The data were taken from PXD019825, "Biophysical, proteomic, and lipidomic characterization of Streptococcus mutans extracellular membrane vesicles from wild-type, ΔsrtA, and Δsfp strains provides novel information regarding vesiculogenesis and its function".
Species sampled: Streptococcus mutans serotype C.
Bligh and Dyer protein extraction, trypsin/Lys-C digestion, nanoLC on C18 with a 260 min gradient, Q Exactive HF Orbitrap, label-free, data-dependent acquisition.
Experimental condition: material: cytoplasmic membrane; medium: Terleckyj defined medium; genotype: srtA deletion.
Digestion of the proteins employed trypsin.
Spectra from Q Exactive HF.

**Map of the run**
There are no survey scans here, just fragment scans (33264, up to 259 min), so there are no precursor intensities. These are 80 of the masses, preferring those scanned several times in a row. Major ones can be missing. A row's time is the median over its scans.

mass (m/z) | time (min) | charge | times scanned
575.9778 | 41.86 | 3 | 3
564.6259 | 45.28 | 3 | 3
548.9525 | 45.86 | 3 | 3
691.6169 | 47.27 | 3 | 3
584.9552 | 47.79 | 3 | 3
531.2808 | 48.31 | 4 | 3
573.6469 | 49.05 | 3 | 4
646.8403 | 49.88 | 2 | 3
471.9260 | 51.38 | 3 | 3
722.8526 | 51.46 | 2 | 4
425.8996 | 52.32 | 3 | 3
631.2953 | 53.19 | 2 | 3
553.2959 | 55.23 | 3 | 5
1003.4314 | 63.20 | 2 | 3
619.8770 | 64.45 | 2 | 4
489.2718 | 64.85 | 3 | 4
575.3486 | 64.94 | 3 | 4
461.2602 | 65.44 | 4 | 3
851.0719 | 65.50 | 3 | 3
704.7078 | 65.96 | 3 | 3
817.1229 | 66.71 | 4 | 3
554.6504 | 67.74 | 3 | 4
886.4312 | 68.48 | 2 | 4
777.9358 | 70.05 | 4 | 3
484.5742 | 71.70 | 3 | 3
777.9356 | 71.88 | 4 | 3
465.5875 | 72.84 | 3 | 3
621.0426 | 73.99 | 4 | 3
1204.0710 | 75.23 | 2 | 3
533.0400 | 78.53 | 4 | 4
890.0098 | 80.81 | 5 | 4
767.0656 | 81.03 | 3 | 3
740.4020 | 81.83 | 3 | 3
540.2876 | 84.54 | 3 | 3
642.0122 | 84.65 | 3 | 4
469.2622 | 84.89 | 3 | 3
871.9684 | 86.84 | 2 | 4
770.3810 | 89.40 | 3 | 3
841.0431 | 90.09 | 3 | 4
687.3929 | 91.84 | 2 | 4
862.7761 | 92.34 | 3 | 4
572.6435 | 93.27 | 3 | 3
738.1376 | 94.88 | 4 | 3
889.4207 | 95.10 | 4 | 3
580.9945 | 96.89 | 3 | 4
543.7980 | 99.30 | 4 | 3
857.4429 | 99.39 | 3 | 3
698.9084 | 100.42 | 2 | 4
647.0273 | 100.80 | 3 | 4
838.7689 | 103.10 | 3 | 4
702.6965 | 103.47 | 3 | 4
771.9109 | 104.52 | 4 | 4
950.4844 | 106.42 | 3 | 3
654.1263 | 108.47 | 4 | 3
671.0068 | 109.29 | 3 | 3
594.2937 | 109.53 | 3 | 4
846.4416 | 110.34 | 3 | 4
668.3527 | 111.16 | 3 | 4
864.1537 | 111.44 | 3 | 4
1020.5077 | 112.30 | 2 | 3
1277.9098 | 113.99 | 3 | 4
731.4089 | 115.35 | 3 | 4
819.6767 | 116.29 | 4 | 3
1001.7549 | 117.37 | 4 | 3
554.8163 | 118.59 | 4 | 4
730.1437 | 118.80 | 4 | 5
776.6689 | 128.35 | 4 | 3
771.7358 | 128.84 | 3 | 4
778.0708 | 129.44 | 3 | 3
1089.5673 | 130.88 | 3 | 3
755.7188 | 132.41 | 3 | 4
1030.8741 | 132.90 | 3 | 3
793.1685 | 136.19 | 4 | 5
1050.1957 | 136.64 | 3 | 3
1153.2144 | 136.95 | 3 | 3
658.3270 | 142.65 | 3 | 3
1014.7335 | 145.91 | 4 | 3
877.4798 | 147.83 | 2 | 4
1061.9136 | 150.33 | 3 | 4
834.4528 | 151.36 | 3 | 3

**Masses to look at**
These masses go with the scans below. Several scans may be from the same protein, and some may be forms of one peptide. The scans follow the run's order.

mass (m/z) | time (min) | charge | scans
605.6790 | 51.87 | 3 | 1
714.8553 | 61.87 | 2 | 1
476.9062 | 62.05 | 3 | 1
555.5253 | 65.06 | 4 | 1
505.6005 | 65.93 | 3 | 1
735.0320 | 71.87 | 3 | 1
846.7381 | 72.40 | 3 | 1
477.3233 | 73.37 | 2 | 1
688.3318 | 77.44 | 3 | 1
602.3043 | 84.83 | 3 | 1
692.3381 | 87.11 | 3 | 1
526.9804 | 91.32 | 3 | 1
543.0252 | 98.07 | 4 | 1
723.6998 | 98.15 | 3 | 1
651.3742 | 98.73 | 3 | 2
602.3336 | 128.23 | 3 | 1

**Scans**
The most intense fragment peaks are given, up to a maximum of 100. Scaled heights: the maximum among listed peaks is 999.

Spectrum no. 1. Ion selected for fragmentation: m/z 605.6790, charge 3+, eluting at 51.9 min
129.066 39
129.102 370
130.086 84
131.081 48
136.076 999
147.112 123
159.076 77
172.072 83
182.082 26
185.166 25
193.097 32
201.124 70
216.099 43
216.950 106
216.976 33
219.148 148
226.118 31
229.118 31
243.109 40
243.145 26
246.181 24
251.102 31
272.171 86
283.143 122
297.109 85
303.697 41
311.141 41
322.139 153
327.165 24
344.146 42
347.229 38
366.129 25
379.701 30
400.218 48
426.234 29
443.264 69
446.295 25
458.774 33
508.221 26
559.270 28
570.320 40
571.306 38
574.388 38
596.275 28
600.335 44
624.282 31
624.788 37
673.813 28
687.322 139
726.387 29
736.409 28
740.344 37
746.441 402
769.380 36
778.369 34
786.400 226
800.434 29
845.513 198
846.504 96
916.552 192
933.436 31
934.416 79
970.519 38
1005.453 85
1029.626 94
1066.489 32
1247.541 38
Candidate: TNKVEDVLAVGDKVTVK
How sure: 99%
Annotated peaks:
mz,ion
147.112,y1
246.181,y2
347.229,y3
446.295,y4
574.388,y5
746.441,y7
845.513,y8
916.552,y9
458.774,y9^2
1029.626,y10
736.409,y14^2
216.099,b2
443.264,b4
687.322,b6
786.400,b7
970.519,b9
129.102,y1-H2O
130.086,y1-NH3
327.165,b3-NH3
426.234,b4-NH3
769.380,b7-NH3
726.387,b14-NH3^2
344.146,int. VED
400.218,int. VGDK

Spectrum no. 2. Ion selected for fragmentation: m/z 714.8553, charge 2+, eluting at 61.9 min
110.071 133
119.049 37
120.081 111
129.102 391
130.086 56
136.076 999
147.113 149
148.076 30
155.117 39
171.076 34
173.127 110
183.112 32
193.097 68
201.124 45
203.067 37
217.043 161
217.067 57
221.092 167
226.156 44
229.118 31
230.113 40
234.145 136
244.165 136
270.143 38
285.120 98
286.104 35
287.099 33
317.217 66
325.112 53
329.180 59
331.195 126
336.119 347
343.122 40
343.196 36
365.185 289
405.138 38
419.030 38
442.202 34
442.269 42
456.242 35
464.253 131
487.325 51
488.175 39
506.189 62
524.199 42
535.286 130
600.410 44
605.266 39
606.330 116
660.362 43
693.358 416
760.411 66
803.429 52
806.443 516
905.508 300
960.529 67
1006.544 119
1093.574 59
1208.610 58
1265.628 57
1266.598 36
Candidate: YGDSTVLSAAVMSK
How sure: 99%
Annotated peaks:
mz,ion
147.113,y1
234.145,y2
365.185,y3
464.253,y4
535.286,y5
606.330,y6
693.358,y7
806.443,y8
905.508,y9
1208.610,y12
1265.628,y13
221.092,b2
336.119,b3
524.199,b5
129.102,y1-H2O
130.086,y1-NH3
405.138,b4-H2O
506.189,b5-H2O
193.097,a2
173.127,int. TV-CO
183.112,int. TV-H2O
201.124,int. TV
203.067,int. DS
230.113,int. SAA
329.180,int. SAAV
343.196,int. LSAA
136.076,immonium Y

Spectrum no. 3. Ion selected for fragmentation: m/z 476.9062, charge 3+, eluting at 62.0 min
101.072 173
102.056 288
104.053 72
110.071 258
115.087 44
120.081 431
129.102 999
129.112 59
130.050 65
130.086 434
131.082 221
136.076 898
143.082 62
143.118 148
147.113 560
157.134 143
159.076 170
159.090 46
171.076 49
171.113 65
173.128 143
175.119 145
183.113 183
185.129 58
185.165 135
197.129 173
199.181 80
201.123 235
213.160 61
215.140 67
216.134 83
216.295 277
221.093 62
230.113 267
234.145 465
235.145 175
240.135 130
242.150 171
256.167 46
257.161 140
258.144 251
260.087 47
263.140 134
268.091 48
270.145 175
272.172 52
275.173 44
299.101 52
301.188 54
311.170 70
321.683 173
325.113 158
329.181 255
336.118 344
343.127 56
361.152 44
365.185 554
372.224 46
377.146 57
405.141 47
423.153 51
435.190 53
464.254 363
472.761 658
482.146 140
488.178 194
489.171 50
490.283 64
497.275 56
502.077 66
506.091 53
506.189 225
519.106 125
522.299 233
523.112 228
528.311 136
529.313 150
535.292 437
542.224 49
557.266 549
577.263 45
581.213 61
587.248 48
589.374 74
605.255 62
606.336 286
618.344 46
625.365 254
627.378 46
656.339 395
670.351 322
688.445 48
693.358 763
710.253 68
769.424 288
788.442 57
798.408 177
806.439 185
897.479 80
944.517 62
The same neutral mass as scan 2, in a different charge state and at about the same time. Shared peaks include that scan's y1, y2, y3, y4, y5, y6, y7 and y8.
Candidate: YGDSTVLSAAVMSK
How sure: 99%
Annotated peaks:
mz,ion
147.113,y1
234.145,y2
365.185,y3
464.254,y4
535.292,y5
606.336,y6
693.358,y7
806.439,y8
221.093,b2
336.118,b3
423.153,b4
129.102,y1-H2O
130.086,y1-NH3
216.134,y2-H2O
788.442,y8-H2O
405.141,b4-H2O
506.189,b5-H2O
605.255,b6-H2O
230.113,int. SAA
242.150,int. AAV
260.087,int. GDS
329.181,int. SAAV
104.053,immonium M
136.076,immonium Y

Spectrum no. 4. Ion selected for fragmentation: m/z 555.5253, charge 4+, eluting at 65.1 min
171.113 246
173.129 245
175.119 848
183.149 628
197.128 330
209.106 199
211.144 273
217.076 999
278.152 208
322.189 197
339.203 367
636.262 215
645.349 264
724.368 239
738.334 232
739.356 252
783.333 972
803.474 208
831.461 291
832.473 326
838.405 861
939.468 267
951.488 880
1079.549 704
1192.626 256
Candidate: KM[Oxidation]STGDFFPLQINYEEKR
How sure: 99%
Annotated peaks:
mz,ion
175.119,y1
724.368,y5
838.405,y6
951.488,y7
1079.549,y8
1192.626,y9
645.349,y10^2
636.262,b6
783.333,b7
739.356,b13-H2O^2
183.149,int. PL-CO
211.144,int. PL
339.203,int. PLQ

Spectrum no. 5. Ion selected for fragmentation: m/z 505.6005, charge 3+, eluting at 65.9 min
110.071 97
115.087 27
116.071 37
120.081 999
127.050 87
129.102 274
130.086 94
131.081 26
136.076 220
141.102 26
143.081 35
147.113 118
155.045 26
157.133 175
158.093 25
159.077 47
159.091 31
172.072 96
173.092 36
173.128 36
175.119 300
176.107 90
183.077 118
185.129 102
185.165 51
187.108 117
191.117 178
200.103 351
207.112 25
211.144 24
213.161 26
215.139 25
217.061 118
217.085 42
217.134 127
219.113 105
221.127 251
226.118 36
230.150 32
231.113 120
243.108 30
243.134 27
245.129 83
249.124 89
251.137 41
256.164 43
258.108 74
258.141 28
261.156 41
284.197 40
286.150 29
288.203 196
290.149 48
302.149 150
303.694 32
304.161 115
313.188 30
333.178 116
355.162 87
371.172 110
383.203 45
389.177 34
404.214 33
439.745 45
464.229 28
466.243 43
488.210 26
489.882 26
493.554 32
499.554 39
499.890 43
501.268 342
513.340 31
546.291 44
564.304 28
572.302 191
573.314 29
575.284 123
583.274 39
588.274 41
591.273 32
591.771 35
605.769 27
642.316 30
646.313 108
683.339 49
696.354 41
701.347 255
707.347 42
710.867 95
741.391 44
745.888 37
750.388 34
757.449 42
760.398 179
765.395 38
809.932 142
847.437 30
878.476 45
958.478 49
Candidate: AQIPFGSIEAPAGEK
How sure: 99%
Annotated peaks:
mz,ion
147.113,y1
333.178,y3
404.214,y4
501.268,y5
251.137,y5^2
572.302,y6
701.347,y7
958.478,y10
200.103,b2
313.188,b3
129.102,y1-H2O
130.086,y1-NH3
258.141,y2-H2O
183.077,b2-NH3
226.118,int. PAG
258.108,int. AGE
302.149,int. PFG
355.162,int. PAGE
120.081,immonium F

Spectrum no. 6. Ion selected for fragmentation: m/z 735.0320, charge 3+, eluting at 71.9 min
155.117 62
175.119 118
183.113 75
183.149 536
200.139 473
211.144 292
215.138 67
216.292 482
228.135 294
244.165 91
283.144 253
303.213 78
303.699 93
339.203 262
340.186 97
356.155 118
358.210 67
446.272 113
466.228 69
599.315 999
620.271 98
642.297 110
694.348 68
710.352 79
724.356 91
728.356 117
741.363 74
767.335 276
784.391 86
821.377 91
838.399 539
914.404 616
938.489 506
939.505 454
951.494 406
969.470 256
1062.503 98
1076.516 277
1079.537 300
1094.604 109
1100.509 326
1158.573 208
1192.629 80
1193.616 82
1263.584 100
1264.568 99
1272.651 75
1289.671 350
Against scan 4, the neutral mass is about 16.00 Da lighter. Shared peaks include that scan's y1, y5, y6, y7, y8 and y9. Moved by the same mass: scan 4's b6 to 620.271, b7 to 767.335.
Candidate: KMSTGDFFPLQINYEEKR
How sure: 99%
Annotated peaks:
mz,ion
175.119,y1
303.213,y2
724.356,y5
838.399,y6
951.494,y7
1079.537,y8
1192.629,y9
1289.671,y10
620.271,b6
767.335,b7
914.404,b8
821.377,y6-NH3
1062.503,y8-NH3
1272.651,y10-NH3
339.203,int. PLQ
358.210,int. FPL

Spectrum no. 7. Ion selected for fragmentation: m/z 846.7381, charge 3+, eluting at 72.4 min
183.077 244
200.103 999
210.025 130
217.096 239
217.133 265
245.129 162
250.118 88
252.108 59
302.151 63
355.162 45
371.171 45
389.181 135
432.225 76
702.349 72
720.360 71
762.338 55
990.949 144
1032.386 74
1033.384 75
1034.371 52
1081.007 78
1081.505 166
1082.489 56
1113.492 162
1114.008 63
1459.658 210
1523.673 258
Candidate: AQIPFGSIEAPAGEKEFM[Oxidation]ADQER isolated at M+1
How sure: 60%
Annotated peaks:
mz,ion
1523.673,y13
762.338,y13^2
990.949,y18^2
200.103,b2
183.077,b2-NH3
217.133,int. PF-CO
245.129,int. PF
302.151,int. PFG
355.162,int. PAGE
389.181,int. PFGS

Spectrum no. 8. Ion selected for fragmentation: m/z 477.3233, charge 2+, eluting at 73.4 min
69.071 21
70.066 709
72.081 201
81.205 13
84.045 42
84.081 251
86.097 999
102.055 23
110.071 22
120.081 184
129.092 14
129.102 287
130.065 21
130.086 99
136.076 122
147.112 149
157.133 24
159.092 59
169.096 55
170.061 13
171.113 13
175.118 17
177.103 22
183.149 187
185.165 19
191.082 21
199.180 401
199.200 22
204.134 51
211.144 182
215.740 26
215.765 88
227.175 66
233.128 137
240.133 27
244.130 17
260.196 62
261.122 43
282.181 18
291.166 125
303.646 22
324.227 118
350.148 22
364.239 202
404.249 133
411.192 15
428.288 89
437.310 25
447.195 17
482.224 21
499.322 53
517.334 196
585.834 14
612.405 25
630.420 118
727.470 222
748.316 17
Candidate: LIPLILSGK
How sure: 99%
Annotated peaks:
mz,ion
147.112,y1
204.134,y2
291.166,y3
404.249,y4
517.334,y5
630.420,y6
727.470,y7
364.239,y7^2
227.175,b2
324.227,b3
437.310,b4
129.102,y1-H2O
130.086,y1-NH3
499.322,y5-H2O
612.405,y6-H2O
199.180,a2
183.149,int. IP-CO
211.144,int. IP
70.066,immonium P
84.081,immonium K-NH3
86.097,immonium L/I

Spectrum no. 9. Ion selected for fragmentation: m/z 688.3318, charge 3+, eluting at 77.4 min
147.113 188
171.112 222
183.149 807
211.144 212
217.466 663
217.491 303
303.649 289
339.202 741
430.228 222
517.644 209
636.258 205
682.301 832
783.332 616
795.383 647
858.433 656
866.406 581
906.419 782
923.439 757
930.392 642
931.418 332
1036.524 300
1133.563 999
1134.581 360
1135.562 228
Against scan 4, this peptide measures about 156.10 Da lighter. Recurring here: scan 4's b6 and b7. Moved by the same mass: that scan's y6 to 682.301 (y5 here), y7 to 795.383 (y6 here), y8 to 923.439 (y7 here), y9 to 1036.524 (y8 here).
Candidate: KM[Oxidation]STGDFFPLQINYEEK
How sure: 99%
Annotated peaks:
mz,ion
147.113,y1
682.301,y5
795.383,y6
923.439,y7
1036.524,y8
1133.563,y9
636.258,b6
783.332,b7
930.392,b8
906.419,y7-NH3
183.149,int. PL-CO
211.144,int. PL
339.202,int. PLQ

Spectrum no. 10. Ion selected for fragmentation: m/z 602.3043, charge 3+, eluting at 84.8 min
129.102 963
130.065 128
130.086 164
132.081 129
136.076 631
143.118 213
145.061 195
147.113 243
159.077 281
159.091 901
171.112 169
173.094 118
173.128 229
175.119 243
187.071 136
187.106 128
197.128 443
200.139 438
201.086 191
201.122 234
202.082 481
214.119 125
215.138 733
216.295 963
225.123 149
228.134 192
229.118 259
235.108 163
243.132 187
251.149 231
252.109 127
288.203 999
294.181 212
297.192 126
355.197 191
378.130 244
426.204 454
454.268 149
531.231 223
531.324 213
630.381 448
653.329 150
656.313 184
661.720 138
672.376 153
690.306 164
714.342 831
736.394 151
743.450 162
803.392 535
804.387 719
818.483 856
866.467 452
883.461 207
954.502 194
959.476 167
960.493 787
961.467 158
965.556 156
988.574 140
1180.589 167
Candidate: DRVDDLHAFLSANGFK
How sure: 90%
Annotated peaks:
mz,ion
147.113,y1
294.181,y2
736.394,y7
883.461,y8
954.502,y9
714.342,b6
426.204,b7^2
129.102,y1-H2O
130.086,y1-NH3
235.108,b4-NH3^2

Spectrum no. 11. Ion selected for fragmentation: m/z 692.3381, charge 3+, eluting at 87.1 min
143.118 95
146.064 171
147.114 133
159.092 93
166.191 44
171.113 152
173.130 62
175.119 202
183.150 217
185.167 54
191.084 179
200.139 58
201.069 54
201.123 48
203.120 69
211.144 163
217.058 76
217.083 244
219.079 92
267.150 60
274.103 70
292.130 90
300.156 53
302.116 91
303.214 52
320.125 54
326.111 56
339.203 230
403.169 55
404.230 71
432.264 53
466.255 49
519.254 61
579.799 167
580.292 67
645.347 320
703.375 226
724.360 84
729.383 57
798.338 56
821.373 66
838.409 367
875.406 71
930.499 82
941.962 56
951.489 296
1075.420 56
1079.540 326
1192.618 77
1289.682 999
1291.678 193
Against scan 6, the neutral mass is about 128.08 Da lighter. Recurring here: that scan's y1, y2, y5, y6, y7, y8, y9 and y10.
Candidate: MSTGDFFPLQINYEEKR
How sure: 99%
Annotated peaks:
mz,ion
175.119,y1
303.214,y2
432.264,y3
724.360,y5
838.409,y6
951.489,y7
1079.540,y8
1192.618,y9
1289.682,y10
645.347,y10^2
219.079,b2
320.125,b3
821.373,y6-NH3
201.069,b2-H2O
302.116,b3-H2O
191.084,a2
292.130,a3
183.150,int. PL-CO
211.144,int. PL
274.103,int. TGD
339.203,int. PLQ
519.254,int. QINY

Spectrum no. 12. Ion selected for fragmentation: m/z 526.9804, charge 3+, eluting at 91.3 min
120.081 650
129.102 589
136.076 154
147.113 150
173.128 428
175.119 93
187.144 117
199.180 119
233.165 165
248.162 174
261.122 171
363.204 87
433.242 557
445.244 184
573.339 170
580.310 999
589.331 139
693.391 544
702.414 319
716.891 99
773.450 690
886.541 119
Candidate: SLKPYLAIIFANTK
How sure: 99%
Annotated peaks:
mz,ion
147.113,y1
248.162,y2
433.242,y4
580.310,y5
693.391,y6
589.331,b5
702.414,b6
773.450,b7
886.541,b8
129.102,y1-H2O
173.128,a2
261.122,int. PY
445.244,int. PYLA
120.081,immonium F
136.076,immonium Y

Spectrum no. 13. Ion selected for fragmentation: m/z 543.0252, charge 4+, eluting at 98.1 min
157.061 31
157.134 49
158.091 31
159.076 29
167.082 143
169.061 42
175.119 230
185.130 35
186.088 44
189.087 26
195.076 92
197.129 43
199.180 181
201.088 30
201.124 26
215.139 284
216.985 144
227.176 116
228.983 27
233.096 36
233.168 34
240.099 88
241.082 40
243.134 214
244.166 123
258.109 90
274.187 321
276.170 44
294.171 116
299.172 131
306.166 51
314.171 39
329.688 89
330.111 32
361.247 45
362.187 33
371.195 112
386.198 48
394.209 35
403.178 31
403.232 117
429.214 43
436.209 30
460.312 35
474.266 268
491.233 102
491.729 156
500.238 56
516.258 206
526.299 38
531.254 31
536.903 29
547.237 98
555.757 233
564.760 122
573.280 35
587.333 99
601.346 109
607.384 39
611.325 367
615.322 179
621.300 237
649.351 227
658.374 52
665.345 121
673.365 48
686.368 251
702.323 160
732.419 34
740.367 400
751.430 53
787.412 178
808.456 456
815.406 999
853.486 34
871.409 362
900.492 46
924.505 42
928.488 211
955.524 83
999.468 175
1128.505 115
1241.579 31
Candidate: IMRDVAEILEQMEHAEVR
How sure: 99%
Annotated peaks:
mz,ion
175.119,y1
274.187,y2
403.232,y3
474.266,y4
611.325,y5
306.166,y5^2
740.367,y6
871.409,y7
436.209,y7^2
999.468,y8
500.238,y8^2
1128.505,y9
564.760,y9^2
1241.579,y10
621.300,y10^2
201.124,b3^2
516.258,b4
615.322,b5
686.368,b6
815.406,b7
928.488,b8
158.091,y1-NH3
386.198,y3-NH3
491.233,y8-H2O^2
491.729,y8-NH3^2
555.757,y9-H2O^2
587.333,a5
658.374,a6
787.412,a7
900.492,a8
199.180,int. IL-CO
201.088,int. AE
215.139,int. EI-CO
227.176,int. IL
240.099,int. EQ-H2O
243.134,int. EI
258.109,int. EQ
314.171,int. AEI
371.195,int. LEQ
403.178,int. MRD

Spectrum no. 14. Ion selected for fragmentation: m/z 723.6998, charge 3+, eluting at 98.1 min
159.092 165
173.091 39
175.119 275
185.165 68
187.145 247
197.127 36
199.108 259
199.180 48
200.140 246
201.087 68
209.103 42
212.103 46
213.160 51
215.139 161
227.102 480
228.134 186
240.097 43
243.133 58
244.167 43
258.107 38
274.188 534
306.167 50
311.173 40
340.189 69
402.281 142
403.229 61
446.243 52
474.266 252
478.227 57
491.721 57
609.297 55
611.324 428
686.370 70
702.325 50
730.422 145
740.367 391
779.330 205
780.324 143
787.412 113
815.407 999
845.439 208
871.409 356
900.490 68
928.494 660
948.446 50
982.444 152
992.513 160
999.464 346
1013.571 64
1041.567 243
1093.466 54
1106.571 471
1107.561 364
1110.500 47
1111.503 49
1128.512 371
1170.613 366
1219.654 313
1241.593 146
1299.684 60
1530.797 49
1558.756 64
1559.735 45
The same neutral mass as scan 13, in a different charge state and at about the same time. The peaks in common include scan 13's y4, y5, y5^2, y6, y7, y8, y9 and y10.
Candidate: IMRDVAEILEQMEHAEVR
How sure: 99%
Annotated peaks:
mz,ion
175.119,y1
274.188,y2
403.229,y3
474.266,y4
611.324,y5
306.167,y5^2
740.367,y6
871.409,y7
999.464,y8
1128.512,y9
1241.593,y10
686.370,b6
815.407,b7
928.494,b8
1041.567,b9
1170.613,b10
1558.756,b13
948.446,b16^2
982.444,y8-NH3
491.721,y8-NH3^2
1110.500,y9-H2O
787.412,a7
900.490,a8
173.091,int. AE-CO
201.087,int. AE
209.103,int. HA
215.139,int. EI-CO
240.097,int. EQ-H2O
243.133,int. EI
258.107,int. EQ
1111.503,y9-H2O+i

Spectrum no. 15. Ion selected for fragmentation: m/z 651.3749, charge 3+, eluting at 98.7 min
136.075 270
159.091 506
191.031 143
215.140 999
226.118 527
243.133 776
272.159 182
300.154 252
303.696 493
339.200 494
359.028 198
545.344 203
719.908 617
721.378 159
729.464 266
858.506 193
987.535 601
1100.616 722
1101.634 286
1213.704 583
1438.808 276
Candidate: IEGITPQILEEALAQAKK
How sure: 99%
Annotated peaks:
mz,ion
545.344,y5
729.464,y7
858.506,y8
987.535,y9
1100.616,y10
1213.704,y11
1438.808,y13
719.908,y13^2
243.133,b2
300.154,b3
721.378,b7-H2O
215.140,a2
272.159,a3
226.118,int. PQ
339.200,int. PQI

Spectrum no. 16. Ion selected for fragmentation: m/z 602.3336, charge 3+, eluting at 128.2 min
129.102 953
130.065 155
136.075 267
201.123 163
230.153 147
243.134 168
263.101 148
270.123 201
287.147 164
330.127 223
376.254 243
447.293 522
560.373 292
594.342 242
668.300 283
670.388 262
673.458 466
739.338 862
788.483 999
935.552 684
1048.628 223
Candidate: QWLEEALFDLLATKK
How sure: 99%
Annotated peaks:
mz,ion
376.254,y3
447.293,y4
560.373,y5
673.458,y6
788.483,y7
935.552,y8
1048.628,y9
129.102,y1-H2O
668.300,b5-H2O
739.338,b6-H2O
287.147,a2
243.134,int. LE
263.101,int. FD
330.127,int. EEA

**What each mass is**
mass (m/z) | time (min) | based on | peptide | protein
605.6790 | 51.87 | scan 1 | TNKVEDVLAVGDKVTVK | pnp
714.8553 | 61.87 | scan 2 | YGDSTVLSAAVMSK | pnp
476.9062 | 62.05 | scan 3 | YGDSTVLSAAVMSK | pnp
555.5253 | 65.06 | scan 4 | KM[Oxidation]STGDFFPLQINYEEKR | pnp
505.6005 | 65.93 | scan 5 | AQIPFGSIEAPAGEK | Nitroreductase domain-containing protein (Q8DW21)
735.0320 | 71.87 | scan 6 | KMSTGDFFPLQINYEEKR | pnp
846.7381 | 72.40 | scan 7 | AQIPFGSIEAPAGEKEFM[Oxidation]ADQER isolated at M+1 (uncertain) | Nitroreductase domain-containing protein (Q8DW21), if the peptide is right
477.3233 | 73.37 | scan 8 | LIPLILSGK | cshB
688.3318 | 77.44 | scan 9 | KM[Oxidation]STGDFFPLQINYEEK | pnp
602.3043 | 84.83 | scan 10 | DRVDDLHAFLSANGFK | cshB
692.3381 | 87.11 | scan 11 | MSTGDFFPLQINYEEKR | pnp
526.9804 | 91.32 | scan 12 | SLKPYLAIIFANTK | cshB
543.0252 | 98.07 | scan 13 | IMRDVAEILEQMEHAEVR | pnp
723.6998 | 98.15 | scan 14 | IMRDVAEILEQMEHAEVR | pnp
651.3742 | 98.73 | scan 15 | IEGITPQILEEALAQAKK | pnp
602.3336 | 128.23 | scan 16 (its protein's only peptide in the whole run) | QWLEEALFDLLATKK | TetR/AcrR family transcriptional regulator (A0AAX1K1G6) (rests on one peptide)

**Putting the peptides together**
- Scans 1, 2, 3, 4, 6, 9, 11, 13, 14 and 15: 7 peptides of Polyribonucleotide nucleotidyltransferase (pnp, Q8DWB2). These scans cover residues 34-65, 292-309, 514-531 and 662-678 of its 730 residues.
- Scans 8, 10 and 12: 3 peptides of DEAD-box ATP-dependent RNA helicase CshB (cshB, A0AAX1JZX5). These scans cover residues 31-39 and 239-268 of its 447 residues.